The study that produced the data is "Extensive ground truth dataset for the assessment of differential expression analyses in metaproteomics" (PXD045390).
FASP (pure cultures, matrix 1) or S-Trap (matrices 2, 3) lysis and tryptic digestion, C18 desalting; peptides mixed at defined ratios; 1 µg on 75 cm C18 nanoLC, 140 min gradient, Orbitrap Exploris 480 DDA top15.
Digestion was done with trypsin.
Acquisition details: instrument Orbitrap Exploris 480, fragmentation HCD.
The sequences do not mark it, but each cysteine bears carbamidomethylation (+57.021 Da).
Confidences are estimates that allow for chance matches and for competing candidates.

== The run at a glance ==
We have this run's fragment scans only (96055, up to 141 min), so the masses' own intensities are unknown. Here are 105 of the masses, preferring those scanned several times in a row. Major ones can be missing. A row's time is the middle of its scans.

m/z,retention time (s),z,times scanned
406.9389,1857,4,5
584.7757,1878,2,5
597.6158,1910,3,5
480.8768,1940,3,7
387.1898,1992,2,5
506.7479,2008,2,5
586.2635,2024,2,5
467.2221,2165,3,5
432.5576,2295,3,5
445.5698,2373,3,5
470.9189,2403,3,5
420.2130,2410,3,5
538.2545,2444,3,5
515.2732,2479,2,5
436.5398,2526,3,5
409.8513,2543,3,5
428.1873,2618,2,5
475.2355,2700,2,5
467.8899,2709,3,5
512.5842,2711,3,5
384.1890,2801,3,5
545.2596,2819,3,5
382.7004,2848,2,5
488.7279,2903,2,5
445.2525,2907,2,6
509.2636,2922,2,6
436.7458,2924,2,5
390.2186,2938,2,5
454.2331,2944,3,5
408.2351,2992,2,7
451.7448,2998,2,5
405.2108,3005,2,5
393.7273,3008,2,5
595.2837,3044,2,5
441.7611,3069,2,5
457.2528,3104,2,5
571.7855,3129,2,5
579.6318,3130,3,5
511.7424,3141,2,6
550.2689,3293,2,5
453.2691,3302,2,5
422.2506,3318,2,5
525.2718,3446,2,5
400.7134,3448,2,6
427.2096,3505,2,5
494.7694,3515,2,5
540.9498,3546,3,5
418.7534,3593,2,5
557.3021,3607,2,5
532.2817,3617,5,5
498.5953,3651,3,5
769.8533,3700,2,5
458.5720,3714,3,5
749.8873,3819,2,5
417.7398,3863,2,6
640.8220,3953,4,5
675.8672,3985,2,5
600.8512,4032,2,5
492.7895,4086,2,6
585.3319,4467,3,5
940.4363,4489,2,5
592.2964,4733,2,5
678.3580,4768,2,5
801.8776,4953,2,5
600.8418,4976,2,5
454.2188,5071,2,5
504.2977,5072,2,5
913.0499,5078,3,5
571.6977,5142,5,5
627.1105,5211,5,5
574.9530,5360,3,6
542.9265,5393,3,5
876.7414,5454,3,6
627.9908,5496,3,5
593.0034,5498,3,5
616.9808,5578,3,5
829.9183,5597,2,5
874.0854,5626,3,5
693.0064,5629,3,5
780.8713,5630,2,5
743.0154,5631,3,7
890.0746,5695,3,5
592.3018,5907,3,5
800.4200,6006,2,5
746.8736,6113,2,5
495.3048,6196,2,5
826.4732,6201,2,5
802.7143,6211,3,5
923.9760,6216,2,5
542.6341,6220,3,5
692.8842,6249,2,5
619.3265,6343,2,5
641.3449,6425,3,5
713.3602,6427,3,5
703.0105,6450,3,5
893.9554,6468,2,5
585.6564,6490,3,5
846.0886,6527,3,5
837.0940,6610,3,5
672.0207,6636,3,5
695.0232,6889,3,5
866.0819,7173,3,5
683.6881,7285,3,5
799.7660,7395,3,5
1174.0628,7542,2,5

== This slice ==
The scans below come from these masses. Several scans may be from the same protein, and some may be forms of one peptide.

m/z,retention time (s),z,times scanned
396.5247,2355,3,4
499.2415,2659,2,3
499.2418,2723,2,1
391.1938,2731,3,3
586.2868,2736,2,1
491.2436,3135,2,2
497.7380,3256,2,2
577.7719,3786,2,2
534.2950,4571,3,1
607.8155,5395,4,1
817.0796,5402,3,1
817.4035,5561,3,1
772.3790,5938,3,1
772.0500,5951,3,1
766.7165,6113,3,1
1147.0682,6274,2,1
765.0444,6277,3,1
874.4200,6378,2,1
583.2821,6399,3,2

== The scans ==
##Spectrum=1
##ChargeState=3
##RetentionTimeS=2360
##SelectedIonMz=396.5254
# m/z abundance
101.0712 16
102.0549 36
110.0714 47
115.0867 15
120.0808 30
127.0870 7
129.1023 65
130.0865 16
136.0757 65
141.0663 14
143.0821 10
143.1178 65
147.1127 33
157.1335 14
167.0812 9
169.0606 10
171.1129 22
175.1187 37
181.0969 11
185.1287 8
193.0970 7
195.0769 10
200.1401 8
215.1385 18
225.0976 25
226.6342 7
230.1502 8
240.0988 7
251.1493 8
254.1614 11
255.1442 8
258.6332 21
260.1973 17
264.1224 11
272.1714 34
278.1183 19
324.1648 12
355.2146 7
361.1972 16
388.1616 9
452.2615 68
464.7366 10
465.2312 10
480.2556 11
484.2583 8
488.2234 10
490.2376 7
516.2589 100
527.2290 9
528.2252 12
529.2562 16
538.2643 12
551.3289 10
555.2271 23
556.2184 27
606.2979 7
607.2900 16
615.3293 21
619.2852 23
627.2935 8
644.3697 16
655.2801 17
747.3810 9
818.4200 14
Peak annotations:
ion	m/z
y1 +R	175.1187
y2 +P	272.1714
y4 +PM(ox)	516.2589
y4++	258.6332
y5 +V	615.3293
y2-H2O	254.1614
y2-NH3	255.1442
y4-CH4SO	452.2615
y4-CH4SO++	226.6342
y5-CH4SO	551.3289
b2-NH3	169.0606
b5-H2O	555.2271
b5-NH3	556.2184
b5-H2O++	278.1183
b6-NH3	655.2801
a1	101.0712
int SHV	324.1648
int YSH	388.1616
imm(H)	110.0714
imm(Y)	136.0757
Match: QGYSHVPM(ox)PR (0.90)
Probable co-eluting peptide: IEQAKEEWR (3+), giving y2 361.1972, y3 490.2376, y4 619.2852, y5 747.3810, y6 818.4200

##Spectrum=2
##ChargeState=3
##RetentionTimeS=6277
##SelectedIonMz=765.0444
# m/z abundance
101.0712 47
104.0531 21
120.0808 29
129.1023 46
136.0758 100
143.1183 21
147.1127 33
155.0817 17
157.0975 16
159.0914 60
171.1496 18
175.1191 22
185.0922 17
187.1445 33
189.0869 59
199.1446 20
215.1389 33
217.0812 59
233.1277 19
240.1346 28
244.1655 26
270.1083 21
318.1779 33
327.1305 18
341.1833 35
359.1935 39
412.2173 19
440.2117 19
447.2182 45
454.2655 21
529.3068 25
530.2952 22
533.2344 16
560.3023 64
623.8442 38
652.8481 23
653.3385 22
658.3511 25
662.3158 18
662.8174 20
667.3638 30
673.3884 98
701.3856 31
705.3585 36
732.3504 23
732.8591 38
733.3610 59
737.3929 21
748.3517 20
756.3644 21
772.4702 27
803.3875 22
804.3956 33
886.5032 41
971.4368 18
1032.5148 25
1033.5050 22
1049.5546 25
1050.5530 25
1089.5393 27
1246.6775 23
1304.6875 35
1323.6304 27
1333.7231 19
Peak annotations:
ion	m/z
y1 +K	147.1127
y3 +NG	318.1779
y4 +E	447.2182
y5 +I	560.3023
y6 +L	673.3884
y7 +V	772.4702
y8 +N	886.5032
y9 +Y	1049.5546
y12 +PSA	1304.6875
y12++	652.8481
b4	359.1935
y1-H2O	129.1023
b3-H2O	240.1346
b4-H2O	341.1833
b5-H2O	454.2655
b10-H2O	971.4368
int PSAYN	533.2344
imm(Y)	136.0758
y9 13C	1050.5530
Match: GSITIDDEGTPSAYNVLIENGK (0.90)

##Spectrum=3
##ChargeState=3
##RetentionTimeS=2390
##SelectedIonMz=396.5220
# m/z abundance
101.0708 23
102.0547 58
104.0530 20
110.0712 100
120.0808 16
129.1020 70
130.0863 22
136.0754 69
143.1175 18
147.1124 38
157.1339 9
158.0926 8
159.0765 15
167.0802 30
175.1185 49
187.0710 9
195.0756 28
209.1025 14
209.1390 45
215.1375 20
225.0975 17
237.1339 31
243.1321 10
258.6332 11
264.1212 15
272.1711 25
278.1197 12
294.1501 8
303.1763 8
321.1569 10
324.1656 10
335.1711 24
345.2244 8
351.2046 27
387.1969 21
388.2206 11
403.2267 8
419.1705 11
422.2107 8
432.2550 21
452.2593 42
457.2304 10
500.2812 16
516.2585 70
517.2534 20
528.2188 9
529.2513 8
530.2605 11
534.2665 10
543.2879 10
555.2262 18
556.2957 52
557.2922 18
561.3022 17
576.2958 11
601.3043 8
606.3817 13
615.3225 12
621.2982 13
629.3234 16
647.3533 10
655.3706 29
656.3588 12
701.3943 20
Same precursor as scan 1 and at about the same time. Shared peaks include scan 1's y1, y2, y4, y4++ and y5.
Peak annotations:
ion	m/z
y1 +R	175.1185
y2 +P	272.1711
y4 +PM(ox)	516.2585
y4++	258.6332
y5 +V	615.3225
y4-CH4SO	452.2593
b5-H2O	555.2262
b5-H2O++	278.1197
a1	101.0708
a2	158.0926
a3	321.1569
int SHV	324.1656
imm(M)	104.0530
imm(H)	110.0712
imm(Y)	136.0754
Match: QGYSHVPM(ox)PR (0.90)

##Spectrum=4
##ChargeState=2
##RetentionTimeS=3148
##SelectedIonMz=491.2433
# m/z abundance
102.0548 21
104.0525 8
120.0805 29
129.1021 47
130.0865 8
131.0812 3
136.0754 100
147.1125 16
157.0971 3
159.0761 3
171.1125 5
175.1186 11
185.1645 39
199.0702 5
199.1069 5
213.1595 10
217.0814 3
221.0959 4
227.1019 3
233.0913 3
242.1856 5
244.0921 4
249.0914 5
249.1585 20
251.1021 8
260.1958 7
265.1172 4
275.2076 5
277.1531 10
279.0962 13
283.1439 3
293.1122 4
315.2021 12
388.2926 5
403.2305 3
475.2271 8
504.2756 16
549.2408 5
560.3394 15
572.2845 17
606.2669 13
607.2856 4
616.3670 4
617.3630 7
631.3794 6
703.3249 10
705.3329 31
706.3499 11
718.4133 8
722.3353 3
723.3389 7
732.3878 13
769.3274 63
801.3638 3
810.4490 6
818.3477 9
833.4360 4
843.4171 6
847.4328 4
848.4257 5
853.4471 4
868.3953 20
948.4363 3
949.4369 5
Peak annotations:
ion	m/z
y1 +R	175.1186
y4 +NEG	475.2271
y5 +M	606.2669
y6 +V	705.3329
y7 +Y	868.3953
b2 +IY	277.1531
a2	249.1585
imm(E)	102.0548
imm(M)	104.0525
imm(Y)	136.0754
Match: IYVMNEGR (0.75); else LVGYMQDR (0.20)
Probable co-eluting peptide: TPEKTDEFYESAGDLKK (4+), giving y1 147.1125, b2 199.1069, y2 275.2076, y3 388.2926, y5 560.3394, y6 631.3794, b7 801.3638

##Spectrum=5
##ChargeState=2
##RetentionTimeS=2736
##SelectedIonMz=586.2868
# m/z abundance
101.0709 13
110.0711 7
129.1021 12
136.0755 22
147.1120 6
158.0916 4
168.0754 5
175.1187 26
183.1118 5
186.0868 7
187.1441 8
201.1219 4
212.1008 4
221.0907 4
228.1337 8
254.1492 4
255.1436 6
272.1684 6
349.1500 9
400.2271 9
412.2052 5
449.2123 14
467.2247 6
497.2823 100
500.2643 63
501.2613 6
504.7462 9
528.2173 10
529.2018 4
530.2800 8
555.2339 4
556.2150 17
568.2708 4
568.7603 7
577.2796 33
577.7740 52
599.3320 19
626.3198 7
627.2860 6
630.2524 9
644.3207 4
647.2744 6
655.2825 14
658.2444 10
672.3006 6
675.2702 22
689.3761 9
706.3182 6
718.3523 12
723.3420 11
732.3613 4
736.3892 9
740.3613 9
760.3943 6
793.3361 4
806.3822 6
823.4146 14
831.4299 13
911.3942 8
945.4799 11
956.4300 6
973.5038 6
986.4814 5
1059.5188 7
Relative to scan 3, this peptide measures about 15.99 Da lighter. Recurring here: that scan's y1 and y2. Shifted by that mass: that scan's y4 to 500.2643, y5 to 599.3320.
Peak annotations:
ion	m/z
y1 +R	175.1187
y2 +P	272.1684
y4 +PM	500.2643
y5 +V	599.3320
y6 +H	736.3892
y7 +S	823.4146
y8 +Y	986.4814
b2 +QG	186.0868
b3 +Y	349.1500
b6 +SHV	672.3006
y2-NH3	255.1436
b2-H2O	168.0754
b5-H2O	555.2339
b5-NH3	556.2150
b6-NH3	655.2825
a1	101.0709
a2	158.0916
precursor-H2O++	577.2796
precursor-NH3++	577.7740
int GY	221.0907
imm(H)	110.0711
imm(Y)	136.0755
Match: QGYSHVPMPR (0.99)

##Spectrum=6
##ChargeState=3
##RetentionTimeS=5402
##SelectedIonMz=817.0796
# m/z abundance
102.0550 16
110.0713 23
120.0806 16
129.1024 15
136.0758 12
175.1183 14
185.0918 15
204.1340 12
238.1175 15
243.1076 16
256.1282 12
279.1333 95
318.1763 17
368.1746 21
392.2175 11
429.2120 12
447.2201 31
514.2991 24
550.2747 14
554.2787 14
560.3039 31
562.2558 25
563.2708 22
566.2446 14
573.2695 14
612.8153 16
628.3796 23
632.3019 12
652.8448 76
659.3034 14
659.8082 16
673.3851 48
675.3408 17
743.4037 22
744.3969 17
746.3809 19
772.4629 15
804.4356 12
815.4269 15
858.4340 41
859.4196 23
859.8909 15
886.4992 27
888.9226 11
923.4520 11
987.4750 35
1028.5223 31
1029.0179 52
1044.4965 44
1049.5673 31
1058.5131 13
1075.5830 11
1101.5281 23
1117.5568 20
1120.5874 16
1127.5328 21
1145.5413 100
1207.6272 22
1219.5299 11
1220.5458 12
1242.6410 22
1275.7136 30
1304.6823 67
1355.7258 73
Against scan 2, this peptide measures about 156.11 Da heavier. The peaks in common include scan 2's y4, y5, y6, y7, y8, y9, y12 and y12++.
Peak annotations:
ion	m/z
y2 +GK	204.1340
y3 +N	318.1763
y4 +E	447.2201
y5 +I	560.3039
y6 +L	673.3851
y7 +V	772.4629
y8 +N	886.4992
y9 +Y	1049.5673
y10 +A	1120.5874
y11 +S	1207.6272
y12 +P	1304.6823
y12++	652.8448
b6	628.3796
b7 +D	743.4037
b8 +D	858.4340
b9 +E	987.4750
b10 +G	1044.4965
b11 +T	1145.5413
b11++	573.2695
b17++	888.9226
y1-H2O	129.1024
y4-H2O	429.2120
b11-H2O	1127.5328
int PS	185.0918
int GTP-H2O	238.1175
int GTP	256.1282
int PSAYNV	632.3019
imm(E)	102.0550
imm(Y)	136.0758
Match: RGSITIDDEGTPSAYNVLIENGK (0.99)

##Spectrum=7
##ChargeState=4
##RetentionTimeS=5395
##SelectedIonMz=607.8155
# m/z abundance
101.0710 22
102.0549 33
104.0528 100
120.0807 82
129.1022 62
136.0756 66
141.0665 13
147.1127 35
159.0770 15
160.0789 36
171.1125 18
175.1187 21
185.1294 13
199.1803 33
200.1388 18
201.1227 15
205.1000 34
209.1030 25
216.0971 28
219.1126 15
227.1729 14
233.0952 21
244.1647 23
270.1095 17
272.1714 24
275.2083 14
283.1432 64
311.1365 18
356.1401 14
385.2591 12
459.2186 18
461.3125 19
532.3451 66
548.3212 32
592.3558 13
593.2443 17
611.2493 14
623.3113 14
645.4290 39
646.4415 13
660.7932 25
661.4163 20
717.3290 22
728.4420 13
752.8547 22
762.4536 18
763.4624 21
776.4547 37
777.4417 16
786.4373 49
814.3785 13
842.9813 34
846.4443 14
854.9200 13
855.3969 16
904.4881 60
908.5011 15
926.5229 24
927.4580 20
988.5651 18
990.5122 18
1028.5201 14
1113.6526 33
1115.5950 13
Peak annotations:
ion	m/z
y1 +K	147.1127
y2 +K	275.2083
y4 +SV	461.3125
y5 +A	532.3451
y6 +I	645.4290
y10	1113.6526
y15++	786.4373
y16++ +L	842.9813
y17++ +M	908.5011
b2 +MT	233.0952
b5 +NTY	611.2493
y1-H2O	129.1022
y10-H2O++	548.3212
b5-H2O	593.2443
a2	205.1000
imm(E)	102.0549
imm(M)	104.0528
imm(Y)	136.0756
Match: MTNTYMLGGDKTPEEIIASVKK picked at isotope +2 (0.90)

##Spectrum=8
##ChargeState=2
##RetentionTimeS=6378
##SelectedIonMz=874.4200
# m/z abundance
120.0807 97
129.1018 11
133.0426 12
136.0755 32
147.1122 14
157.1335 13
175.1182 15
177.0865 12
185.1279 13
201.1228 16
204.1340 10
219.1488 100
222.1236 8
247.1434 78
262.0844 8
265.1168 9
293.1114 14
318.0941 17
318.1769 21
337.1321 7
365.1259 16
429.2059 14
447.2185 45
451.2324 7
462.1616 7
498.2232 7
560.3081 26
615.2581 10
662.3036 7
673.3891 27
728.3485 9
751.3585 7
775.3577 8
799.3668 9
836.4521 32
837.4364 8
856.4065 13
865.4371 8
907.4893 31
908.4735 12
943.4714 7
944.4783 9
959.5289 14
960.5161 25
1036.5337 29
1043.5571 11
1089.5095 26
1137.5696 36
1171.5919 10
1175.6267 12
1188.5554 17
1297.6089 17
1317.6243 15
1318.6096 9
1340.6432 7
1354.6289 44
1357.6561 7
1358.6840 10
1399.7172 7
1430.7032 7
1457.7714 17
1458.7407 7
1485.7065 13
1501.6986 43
Peak annotations:
ion	m/z
y1 +K	147.1122
y2 +G	204.1340
y3 +N	318.1769
y4 +E	447.2185
y5 +I	560.3081
y6 +L	673.3891
y7 +Y	836.4521
y8 +A	907.4893
y9 +E	1036.5337
y10 +T	1137.5696
y11 +C	1297.6089
y12 +G	1354.6289
y13 +F	1501.6986
y13++	751.3585
b2 +FV	247.1434
b4 +FG	451.2324
b10	1188.5554
y1-H2O	129.1018
y4-H2O	429.2059
a2	219.1488
int CT	262.0844
int FGC	365.1259
int CTEA	462.1616
imm(F)	120.0807
imm(C(cam))	133.0426
imm(Y)	136.0755
Match: FVFGCTEAYLIENGK (0.99)
Probable co-eluting peptide: DSDIEVEEEAEDLVR (2+), giving y1 175.1182, b3 318.0941, y9 1089.5095, y11 1317.6243, y12 1430.7032

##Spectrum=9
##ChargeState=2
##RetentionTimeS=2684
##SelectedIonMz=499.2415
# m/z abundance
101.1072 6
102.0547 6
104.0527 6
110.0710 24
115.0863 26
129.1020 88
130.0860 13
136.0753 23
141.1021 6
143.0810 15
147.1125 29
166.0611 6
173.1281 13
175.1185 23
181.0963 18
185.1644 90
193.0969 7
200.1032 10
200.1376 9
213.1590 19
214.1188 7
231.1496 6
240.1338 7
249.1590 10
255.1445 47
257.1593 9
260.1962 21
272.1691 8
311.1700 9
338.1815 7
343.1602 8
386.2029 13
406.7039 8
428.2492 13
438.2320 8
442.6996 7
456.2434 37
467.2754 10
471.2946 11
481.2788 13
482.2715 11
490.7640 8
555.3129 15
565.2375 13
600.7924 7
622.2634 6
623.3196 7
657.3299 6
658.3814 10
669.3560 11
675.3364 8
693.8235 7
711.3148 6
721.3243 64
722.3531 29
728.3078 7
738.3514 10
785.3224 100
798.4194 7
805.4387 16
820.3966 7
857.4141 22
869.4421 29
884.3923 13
Peak annotations:
ion	m/z
y1 +R	175.1185
y4 +M(ox)QD	565.2375
y5 +Y	728.3078
y6 +G	785.3224
y7 +V	884.3923
y7++	442.6996
b2 +LV	213.1590
y6-CH4SO	721.3243
y7-CH4SO	820.3966
a2	185.1644
imm(M)	104.0527
imm(Y)	136.0753
Match: LVGYM(ox)QDR (0.99)

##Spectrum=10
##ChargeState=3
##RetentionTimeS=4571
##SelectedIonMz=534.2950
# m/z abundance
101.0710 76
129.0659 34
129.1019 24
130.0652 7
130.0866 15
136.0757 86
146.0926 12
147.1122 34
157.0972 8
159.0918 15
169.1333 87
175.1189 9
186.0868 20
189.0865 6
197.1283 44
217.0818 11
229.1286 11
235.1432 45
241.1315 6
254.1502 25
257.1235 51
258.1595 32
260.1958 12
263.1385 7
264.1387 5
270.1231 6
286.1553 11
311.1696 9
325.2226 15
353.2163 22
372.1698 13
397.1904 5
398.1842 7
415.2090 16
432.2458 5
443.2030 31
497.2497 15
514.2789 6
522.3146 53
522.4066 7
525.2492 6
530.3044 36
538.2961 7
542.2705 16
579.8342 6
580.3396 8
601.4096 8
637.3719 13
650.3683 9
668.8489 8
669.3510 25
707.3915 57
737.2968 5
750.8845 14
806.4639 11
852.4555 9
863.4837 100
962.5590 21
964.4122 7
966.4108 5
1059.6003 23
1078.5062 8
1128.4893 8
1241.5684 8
Peak annotations:
ion	m/z
y1 +R	175.1189
y4 +PHL	522.3146
y5 +Q	650.3683
y6 +G	707.3915
y7 +V	806.4639
y8 +G	863.4837
y8++	432.2458
y9 +V	962.5590
y10 +P	1059.6003
y10++	530.3044
y11++ +V	579.8342
b2 +AG	129.0659
b3 +Q	257.1235
b4 +W	443.2030
b5 +V	542.2705
b5-NH3	525.2492
a2	101.0710
a3	229.1286
a4	415.2090
a5	514.2789
int VG-CO	129.1019
int VG	157.0972
int VP-CO	169.1333
int GQ	186.0868
int VP	197.1283
int PVG	254.1502
int WV-CO	258.1595
int WV	286.1553
int VPVG	353.2163
int PVGVGQ	538.2961
imm(W)	159.0918
y11++ 13C	580.3396
Match: AGQWVPVGVGQPHLR (0.99)

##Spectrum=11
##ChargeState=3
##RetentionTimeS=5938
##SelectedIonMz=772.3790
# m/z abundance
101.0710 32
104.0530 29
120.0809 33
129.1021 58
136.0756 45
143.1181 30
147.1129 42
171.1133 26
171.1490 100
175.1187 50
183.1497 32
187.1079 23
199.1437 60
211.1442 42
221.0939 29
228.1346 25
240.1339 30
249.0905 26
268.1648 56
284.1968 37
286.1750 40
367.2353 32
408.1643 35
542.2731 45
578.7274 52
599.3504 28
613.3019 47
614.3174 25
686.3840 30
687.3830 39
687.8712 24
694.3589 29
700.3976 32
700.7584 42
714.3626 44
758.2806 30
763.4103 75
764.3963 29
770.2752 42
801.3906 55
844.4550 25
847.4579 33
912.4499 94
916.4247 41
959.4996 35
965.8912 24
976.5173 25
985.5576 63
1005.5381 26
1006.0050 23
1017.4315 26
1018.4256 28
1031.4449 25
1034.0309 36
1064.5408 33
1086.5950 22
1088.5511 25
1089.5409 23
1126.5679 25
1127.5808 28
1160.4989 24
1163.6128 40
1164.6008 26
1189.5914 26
Peak annotations:
ion	m/z
y1 +K	147.1129
y9	985.5576
y10 +T	1086.5950
y16++	844.4550
y18++ +TY	976.5173
b2 +M(ox)T	249.0905
b6	758.2806
y1-H2O	129.1021
y11-NH3++	599.3504
a2	221.0939
imm(M)	104.0530
imm(Y)	136.0756
Match: M(ox)TNTYMLGGDKTPEEIIASVK picked at isotope +1 (0.45); else M(ox)TN(deam)TYMLGGDKTPEEIIASVK (0.30)

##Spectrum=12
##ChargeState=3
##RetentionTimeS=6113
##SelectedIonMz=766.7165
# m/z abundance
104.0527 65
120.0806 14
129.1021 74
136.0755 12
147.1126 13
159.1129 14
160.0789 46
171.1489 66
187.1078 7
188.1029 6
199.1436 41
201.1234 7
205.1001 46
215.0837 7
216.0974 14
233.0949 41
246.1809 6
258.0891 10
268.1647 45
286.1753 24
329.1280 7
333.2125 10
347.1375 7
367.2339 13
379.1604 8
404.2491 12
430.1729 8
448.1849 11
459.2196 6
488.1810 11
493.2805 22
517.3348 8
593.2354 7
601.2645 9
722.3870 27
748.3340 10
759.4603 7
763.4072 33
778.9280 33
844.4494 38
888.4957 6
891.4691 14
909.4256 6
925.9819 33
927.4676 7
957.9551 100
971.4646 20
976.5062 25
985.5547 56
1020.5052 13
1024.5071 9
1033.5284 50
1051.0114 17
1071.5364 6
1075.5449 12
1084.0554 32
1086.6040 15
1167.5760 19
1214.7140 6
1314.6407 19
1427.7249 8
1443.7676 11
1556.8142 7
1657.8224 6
Peak annotations:
ion	m/z
y1 +K	147.1126
y2 +V	246.1809
y3 +S	333.2125
y4 +A	404.2491
y5 +I	517.3348
y7 +EI	759.4603
y8 +E	888.4957
y9 +P	985.5547
y9++	493.2805
y10 +T	1086.6040
y14	1443.7676
y14++	722.3870
y15++ +L	778.9280
y16++ +M	844.4494
y17++ +Y	925.9819
y18++ +T	976.5062
y19++ +N	1033.5284
y20++ +T	1084.0554
b2 +MT	233.0949
b3 +N	347.1375
b4 +T	448.1849
y1-H2O	129.1021
y20-NH3++	1075.5449
b2-H2O	215.0837
b3-H2O	329.1280
b4-H2O	430.1729
b5-H2O	593.2354
a2	205.1001
int SV-CO	159.1129
int SV	187.1078
int TN-CO	188.1029
int TN	216.0974
int NTY	379.1604
imm(M)	104.0527
imm(Y)	136.0755
Match: MTNTYMLGGDKTPEEIIASVK (0.99)
Probable co-eluting peptide: VVSVPCTELFFEQPEAYRK (3+), giving b2 199.1436, b3 286.1753, y6 763.4072, y7 891.4691, y8 1020.5052, y9 1167.5760, y10 1314.6407, y11 1427.7249, y13 1657.8224

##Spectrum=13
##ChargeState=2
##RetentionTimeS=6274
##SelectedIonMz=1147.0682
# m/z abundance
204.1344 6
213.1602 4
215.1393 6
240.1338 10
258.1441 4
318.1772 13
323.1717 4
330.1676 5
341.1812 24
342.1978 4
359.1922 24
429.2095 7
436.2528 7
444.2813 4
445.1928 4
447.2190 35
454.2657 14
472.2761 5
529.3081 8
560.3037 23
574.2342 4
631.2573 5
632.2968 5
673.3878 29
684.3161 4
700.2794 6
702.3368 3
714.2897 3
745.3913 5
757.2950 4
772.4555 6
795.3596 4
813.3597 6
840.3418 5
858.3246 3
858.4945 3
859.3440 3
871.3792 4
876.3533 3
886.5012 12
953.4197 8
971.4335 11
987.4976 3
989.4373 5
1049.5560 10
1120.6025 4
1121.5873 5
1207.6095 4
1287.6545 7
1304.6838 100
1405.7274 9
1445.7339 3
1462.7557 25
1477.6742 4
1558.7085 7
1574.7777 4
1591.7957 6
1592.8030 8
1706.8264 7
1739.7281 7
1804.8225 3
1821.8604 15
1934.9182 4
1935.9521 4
Same neutral mass as scan 2, at another charge and at about the same time. Shared peaks include that scan's y3, y4, y5, y6, y7, y8, y9 and y12.
Peak annotations:
ion	m/z
y2 +GK	204.1344
y3 +N	318.1772
y4 +E	447.2190
y5 +I	560.3037
y6 +L	673.3878
y7 +V	772.4555
y8 +N	886.5012
y9 +Y	1049.5560
y10 +A	1120.6025
y12 +PS	1304.6838
y13 +T	1405.7274
y14 +G	1462.7557
y15 +E	1591.7957
y16 +D	1706.8264
y17 +D	1821.8604
y18 +I	1934.9182
b3 +GSI	258.1441
b4 +T	359.1922
b5 +I	472.2761
b7 +DD	702.3368
b10 +EGT	989.4373
y4-H2O	429.2095
y12-NH3	1287.6545
y14-NH3	1445.7339
y15-NH3	1574.7777
y17-NH3	1804.8225
b3-H2O	240.1338
b4-H2O	341.1812
b5-H2O	454.2657
b7-H2O	684.3161
b8-H2O	813.3597
b10-H2O	971.4335
a5	444.2813
int VL	213.1602
int IT	215.1393
int TID	330.1676
int TIDD	445.1928
y15 13C	1592.8030
Match: GSITIDDEGTPSAYNVLIENGK (0.99)

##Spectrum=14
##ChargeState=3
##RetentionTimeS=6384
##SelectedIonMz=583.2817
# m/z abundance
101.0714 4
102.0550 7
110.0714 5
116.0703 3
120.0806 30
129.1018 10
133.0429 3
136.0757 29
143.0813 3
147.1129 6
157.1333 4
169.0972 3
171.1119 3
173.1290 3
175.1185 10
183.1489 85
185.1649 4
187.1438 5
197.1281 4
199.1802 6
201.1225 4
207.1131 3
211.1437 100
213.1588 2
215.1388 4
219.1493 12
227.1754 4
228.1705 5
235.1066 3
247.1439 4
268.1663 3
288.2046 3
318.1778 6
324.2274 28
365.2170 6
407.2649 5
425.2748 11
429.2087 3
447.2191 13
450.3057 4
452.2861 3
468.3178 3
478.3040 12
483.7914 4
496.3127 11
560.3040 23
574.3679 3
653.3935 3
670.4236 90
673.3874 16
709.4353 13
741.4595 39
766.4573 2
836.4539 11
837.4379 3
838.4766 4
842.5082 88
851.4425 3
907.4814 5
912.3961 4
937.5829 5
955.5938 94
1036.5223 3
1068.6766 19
Same neutral mass as scan 8, in a different charge state and at about the same time. Recurring here: scan 8's y1, y3, y4, y5, y6, y7, y8 and y9.
Peak annotations:
ion	m/z
y1 +K	147.1129
y3 +NG	318.1778
y4 +E	447.2191
y5 +I	560.3040
y6 +L	673.3874
y7 +Y	836.4539
y8 +A	907.4814
y9 +E	1036.5223
b2 +FV	247.1439
b8	912.3961
y1-H2O	129.1018
y4-H2O	429.2087
a2	219.1493
imm(E)	102.0550
imm(F)	120.0806
imm(C(cam))	133.0429
imm(Y)	136.0757
Match: FVFGCTEAYLIENGK (0.99)

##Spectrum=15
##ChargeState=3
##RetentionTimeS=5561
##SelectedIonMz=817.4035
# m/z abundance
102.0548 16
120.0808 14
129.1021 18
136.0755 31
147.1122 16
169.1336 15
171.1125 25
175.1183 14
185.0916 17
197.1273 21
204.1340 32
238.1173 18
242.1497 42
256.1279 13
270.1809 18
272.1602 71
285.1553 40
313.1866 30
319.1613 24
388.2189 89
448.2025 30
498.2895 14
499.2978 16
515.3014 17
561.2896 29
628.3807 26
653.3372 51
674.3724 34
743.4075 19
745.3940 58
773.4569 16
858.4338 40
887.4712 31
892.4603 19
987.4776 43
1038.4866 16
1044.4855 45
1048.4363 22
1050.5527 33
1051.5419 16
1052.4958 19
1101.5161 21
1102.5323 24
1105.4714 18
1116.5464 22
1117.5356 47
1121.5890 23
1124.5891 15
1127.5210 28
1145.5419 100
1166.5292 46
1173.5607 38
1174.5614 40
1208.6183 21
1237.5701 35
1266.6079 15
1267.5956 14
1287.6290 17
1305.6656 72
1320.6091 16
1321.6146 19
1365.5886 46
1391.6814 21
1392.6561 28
Against scan 6, the neutral mass is about 0.97 Da heavier. Shared peaks include that scan's b6, b7, b8, b9, b10, b11 and y2. Moved by the same mass: that scan's y4 to 448.2025, y5 to 561.2896, y6 to 674.3724, y8 to 887.4712, y9 to 1050.5527.
Peak annotations:
ion	m/z
y1 +K	147.1122
y2 +G	204.1340
y3 +N(deam)	319.1613
y4 +E	448.2025
y5 +I	561.2896
y6 +L	674.3724
y8 +NV	887.4712
y9 +Y	1050.5527
y10 +A	1121.5890
y11 +S	1208.6183
y12 +P	1305.6656
y12++	653.3372
b5	515.3014
b6 +I	628.3807
b7 +D	743.4075
b8 +D	858.4338
b9 +E	987.4776
b10 +G	1044.4855
b11 +T	1145.5419
y1-H2O	129.1021
b11-H2O	1127.5210
int GTP-H2O	238.1173
int GTP	256.1279
imm(E)	102.0548
imm(Y)	136.0755
Match: RGSITIDDEGTPSAYNVLIEN(deam)GK (0.99)

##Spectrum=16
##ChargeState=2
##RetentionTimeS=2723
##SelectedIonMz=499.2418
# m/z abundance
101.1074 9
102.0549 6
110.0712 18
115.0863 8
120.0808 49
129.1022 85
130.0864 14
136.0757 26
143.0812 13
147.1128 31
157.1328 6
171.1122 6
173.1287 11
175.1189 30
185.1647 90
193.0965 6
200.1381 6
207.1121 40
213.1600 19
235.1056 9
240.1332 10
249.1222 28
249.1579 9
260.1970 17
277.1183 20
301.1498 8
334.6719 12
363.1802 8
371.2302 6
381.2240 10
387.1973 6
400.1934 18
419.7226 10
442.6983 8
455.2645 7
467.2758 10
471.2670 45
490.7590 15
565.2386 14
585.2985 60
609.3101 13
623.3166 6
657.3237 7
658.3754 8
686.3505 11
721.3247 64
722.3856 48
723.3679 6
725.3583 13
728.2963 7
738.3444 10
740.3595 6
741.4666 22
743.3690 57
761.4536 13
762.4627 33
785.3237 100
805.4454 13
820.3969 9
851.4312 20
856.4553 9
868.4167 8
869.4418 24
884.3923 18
The same precursor as scan 9. Recurring here: scan 9's b2, y1, y4, y5, y6, y7 and y7++.
Peak annotations:
ion	m/z
y1 +R	175.1189
y4 +M(ox)QD	565.2386
y5 +Y	728.2963
y6 +G	785.3237
y7 +V	884.3923
y7++	442.6983
b2 +LV	213.1600
y3-H2O	400.1934
y6-CH4SO	721.3247
y7-CH4SO	820.3969
a2	185.1647
imm(Y)	136.0757
Match: LVGYM(ox)QDR (0.99)
Probable co-eluting peptide: KFVM(ox)SELK (2+), giving y1 147.1128, y2 260.1970, b5 609.3101, b6 738.3444, b7 851.4312, y7 869.4418

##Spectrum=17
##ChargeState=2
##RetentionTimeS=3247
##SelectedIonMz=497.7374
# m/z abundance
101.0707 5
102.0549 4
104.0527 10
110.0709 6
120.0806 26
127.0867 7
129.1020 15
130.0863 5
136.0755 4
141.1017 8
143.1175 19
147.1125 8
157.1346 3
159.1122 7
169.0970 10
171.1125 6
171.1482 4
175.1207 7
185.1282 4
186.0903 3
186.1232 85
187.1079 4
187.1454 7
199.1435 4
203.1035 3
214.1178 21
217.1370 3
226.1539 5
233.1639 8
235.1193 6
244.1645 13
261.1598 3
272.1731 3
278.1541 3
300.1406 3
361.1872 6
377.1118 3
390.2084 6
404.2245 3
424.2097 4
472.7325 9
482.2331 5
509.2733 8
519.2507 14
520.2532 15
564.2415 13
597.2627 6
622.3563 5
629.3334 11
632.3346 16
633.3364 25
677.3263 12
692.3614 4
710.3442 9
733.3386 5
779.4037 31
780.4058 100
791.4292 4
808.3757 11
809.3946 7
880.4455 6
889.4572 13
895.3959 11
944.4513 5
Peak annotations:
ion	m/z
y1 +K	147.1125
y2 +M	278.1541
y5 +GND	564.2415
y6 +I	677.3263
y7 +M	808.3757
y8 +S	895.3959
b2 +VS	187.1079
y1-H2O	129.1020
y1-NH3	130.0863
b2-H2O	169.0970
b3-H2O	300.1406
a2	159.1122
imm(M)	104.0527
Match: VSMIGNDMK (0.90)
Probable co-eluting peptide: NVFIEQSR (2+), giving y1 175.1207, b2 214.1178, b3 361.1872, y3 390.2084, y4 519.2507, y5 632.3346, y6 779.4037

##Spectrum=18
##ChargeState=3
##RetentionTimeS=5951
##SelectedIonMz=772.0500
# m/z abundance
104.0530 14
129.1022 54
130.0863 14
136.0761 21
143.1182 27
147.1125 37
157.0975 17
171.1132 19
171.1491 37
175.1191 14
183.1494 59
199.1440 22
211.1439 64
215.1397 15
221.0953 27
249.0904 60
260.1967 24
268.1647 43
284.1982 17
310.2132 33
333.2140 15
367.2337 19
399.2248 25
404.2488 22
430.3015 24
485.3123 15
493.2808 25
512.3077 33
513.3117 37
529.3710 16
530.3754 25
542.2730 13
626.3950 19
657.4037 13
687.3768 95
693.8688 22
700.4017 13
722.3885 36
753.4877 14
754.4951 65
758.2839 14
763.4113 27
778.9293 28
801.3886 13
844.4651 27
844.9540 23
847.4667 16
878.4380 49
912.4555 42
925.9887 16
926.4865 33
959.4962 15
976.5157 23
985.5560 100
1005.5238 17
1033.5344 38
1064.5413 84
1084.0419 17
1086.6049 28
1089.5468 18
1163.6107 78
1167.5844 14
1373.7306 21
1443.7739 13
Relative to scan 12, this peptide measures about 16.00 Da heavier. Shared peaks include that scan's y10, y14, y14++, y15++, y17++, y18++, y19++ and y20++. Shifted by that mass: scan 12's b2 to 249.0904.
Peak annotations:
ion	m/z
y1 +K	147.1125
y3 +SV	333.2140
y4 +A	404.2488
y9	985.5560
y9++	493.2808
y10 +T	1086.6049
y13++ +GDK	693.8688
y14 +G	1443.7739
y14++	722.3885
y15++ +L	778.9293
y17++ +YM	925.9887
y18++ +T	976.5157
y19++ +N	1033.5344
y20++ +T	1084.0419
b2 +M(ox)T	249.0904
b6	758.2839
y1-H2O	129.1022
y1-NH3	130.0863
a2	221.0953
imm(M)	104.0530
imm(Y)	136.0761
y17++ 13C	926.4865
Match: M(ox)TNTYMLGGDKTPEEIIASVK (0.99)
Probable co-eluting peptide: GIPIVSVNMTSANLK (2+), giving b2 171.1132, y2 260.1967, b3 268.1647, y8 878.4380, y10 1064.5413, y11 1163.6107

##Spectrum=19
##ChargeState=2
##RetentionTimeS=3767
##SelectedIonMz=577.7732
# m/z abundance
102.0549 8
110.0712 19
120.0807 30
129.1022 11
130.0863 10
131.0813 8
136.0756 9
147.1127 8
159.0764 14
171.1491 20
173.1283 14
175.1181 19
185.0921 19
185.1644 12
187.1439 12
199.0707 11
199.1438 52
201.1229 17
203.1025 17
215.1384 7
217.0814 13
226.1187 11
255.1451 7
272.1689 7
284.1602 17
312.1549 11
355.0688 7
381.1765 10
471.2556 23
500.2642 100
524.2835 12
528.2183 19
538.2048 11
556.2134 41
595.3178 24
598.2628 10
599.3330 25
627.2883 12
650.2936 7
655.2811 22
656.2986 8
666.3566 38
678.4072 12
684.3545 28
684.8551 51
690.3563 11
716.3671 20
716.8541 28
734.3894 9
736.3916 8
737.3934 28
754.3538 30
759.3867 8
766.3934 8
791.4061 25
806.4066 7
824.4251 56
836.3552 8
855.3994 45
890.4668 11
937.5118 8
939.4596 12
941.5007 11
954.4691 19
Relative to scan 5, this peptide measures about 17.03 Da lighter. Recurring here: that scan's y1, y2, y4, y5 and y6. Moved by the same mass: scan 5's b6 to 655.2811.
Peak annotations:
ion	m/z
y1 +R	175.1181
y2 +P	272.1689
y4 +PM	500.2642
y5 +V	599.3330
y6 +H	736.3916
b5	556.2134
b6 +V	655.2811
y2-NH3	255.1451
b5-H2O	538.2048
a5	528.2183
a6	627.2883
imm(H)	110.0712
imm(Y)	136.0756
Match: (pyro)-QGYSHVPMPR (0.99)
Probable co-eluting peptide: ESISAAASYVR (2+), giving b2 217.0814, y4 524.2835, y5 595.3178, y6 666.3566, y7 737.3934, y8 824.4251, y9 937.5118

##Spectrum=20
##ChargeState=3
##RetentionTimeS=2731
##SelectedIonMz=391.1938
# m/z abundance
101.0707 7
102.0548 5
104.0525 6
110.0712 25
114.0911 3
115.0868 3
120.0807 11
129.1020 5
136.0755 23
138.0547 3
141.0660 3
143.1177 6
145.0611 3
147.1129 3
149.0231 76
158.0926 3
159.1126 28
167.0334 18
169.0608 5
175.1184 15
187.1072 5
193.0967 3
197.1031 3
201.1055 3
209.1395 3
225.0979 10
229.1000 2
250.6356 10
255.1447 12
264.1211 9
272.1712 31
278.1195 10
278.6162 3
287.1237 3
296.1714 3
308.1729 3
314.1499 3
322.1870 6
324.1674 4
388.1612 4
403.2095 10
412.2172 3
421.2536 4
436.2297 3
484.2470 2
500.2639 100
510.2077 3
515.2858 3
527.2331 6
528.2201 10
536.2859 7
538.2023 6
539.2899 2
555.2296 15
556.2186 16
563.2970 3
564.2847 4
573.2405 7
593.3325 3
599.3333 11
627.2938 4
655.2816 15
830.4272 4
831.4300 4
The same neutral mass as scan 5, in a different charge state and at about the same time. The peaks in common include that scan's y1, y2, y4 and y5.
Peak annotations:
ion	m/z
y1 +R	175.1184
y2 +P	272.1712
y3 +M	403.2095
y4 +P	500.2639
y4++	250.6356
y5 +V	599.3333
y7++ +SH	412.2172
b5	573.2405
b5++	287.1237
y2-NH3	255.1447
b2-NH3	169.0608
b5-H2O	555.2296
b5-NH3	556.2186
b5-H2O++	278.1195
b6-NH3	655.2816
a1	101.0707
a2	158.0926
int SH-CO	197.1031
int PM-CO	201.1055
int SH	225.0979
int PM	229.1000
int SHV	324.1674
int YSH	388.1612
imm(M)	104.0525
imm(H)	110.0712
imm(Y)	136.0755
Match: QGYSHVPMPR (0.99)

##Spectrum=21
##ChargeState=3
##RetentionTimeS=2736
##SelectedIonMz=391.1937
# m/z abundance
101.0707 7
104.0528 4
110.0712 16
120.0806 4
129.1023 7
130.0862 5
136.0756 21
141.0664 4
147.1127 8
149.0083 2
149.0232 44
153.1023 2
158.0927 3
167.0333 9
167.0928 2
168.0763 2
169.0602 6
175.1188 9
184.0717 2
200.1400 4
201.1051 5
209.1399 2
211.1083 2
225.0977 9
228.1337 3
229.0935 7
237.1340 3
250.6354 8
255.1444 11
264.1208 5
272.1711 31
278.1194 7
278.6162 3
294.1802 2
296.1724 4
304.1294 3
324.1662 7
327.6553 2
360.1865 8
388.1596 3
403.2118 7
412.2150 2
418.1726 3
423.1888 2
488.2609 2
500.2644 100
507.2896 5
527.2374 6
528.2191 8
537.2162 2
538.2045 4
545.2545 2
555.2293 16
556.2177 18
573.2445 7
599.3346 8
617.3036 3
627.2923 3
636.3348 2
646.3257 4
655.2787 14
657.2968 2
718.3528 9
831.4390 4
Same neutral mass as scan 5, at another charge and at about the same time. The peaks in common include scan 5's y1, y2, y4 and y5.
Peak annotations:
ion	m/z
y1 +R	175.1188
y2 +P	272.1711
y3 +M	403.2118
y4 +P	500.2644
y4++	250.6354
y5 +V	599.3346
y7++ +SH	412.2150
b5	573.2445
y2-NH3	255.1444
y6-NH3++	360.1865
b2-H2O	168.0763
b2-NH3	169.0602
b4-H2O	418.1726
b5-H2O	555.2293
b5-NH3	556.2177
b5-H2O++	278.1194
b6-NH3	655.2787
b6-H2O++	327.6553
a1	101.0707
a2	158.0927
int HV-CO	209.1399
int SH	225.0977
int HV	237.1340
int SHV	324.1662
int YSH	388.1596
imm(M)	104.0528
imm(H)	110.0712
imm(Y)	136.0756
Match: QGYSHVPMPR (0.99)

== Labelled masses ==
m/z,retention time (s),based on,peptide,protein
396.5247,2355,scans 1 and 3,QGYSHVPM(ox)PR,tldD
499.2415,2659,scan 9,LVGYM(ox)QDR,tldD
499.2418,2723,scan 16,LVGYM(ox)QDR,tldD
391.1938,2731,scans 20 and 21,QGYSHVPMPR,tldD
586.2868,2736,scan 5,QGYSHVPMPR,tldD
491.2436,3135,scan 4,IYVMNEGR (uncertain),"ATP-binding component of ABC transporter protein (Q1MD72), if the peptide is right"
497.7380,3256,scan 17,VSMIGNDMK,tldD
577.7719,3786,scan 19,(pyro)-QGYSHVPMPR,tldD
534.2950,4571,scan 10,AGQWVPVGVGQPHLR,tldD
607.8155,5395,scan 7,MTNTYMLGGDKTPEEIIASVKK picked at isotope +2,tldD
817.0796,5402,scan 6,RGSITIDDEGTPSAYNVLIENGK,tldD
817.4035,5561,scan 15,RGSITIDDEGTPSAYNVLIEN(deam)GK,tldD
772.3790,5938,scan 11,M(ox)TNTYMLGGDKTPEEIIASVK picked at isotope +1 (only a guess),"tldD, if the peptide is right"
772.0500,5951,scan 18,M(ox)TNTYMLGGDKTPEEIIASVK,tldD
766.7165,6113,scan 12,MTNTYMLGGDKTPEEIIASVK,tldD
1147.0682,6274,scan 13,GSITIDDEGTPSAYNVLIENGK,tldD
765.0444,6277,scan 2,GSITIDDEGTPSAYNVLIENGK,tldD
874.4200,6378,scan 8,FVFGCTEAYLIENGK,tldD
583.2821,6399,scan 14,FVFGCTEAYLIENGK,tldD

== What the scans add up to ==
- Scans 1, 2, 3, 5, 6, 7, 8, 9, 10, 12, 13, 14, 15, 16, 17, 18, 19, 20 and 21: 9 peptides of Regulator (tldD, Q1MKI9, Rhizobium johnstonii). These scans cover residues 295-325, 342-373, 392-406, 427-435 and 446-460 of its 471 residues. Scan 11 may belong here too.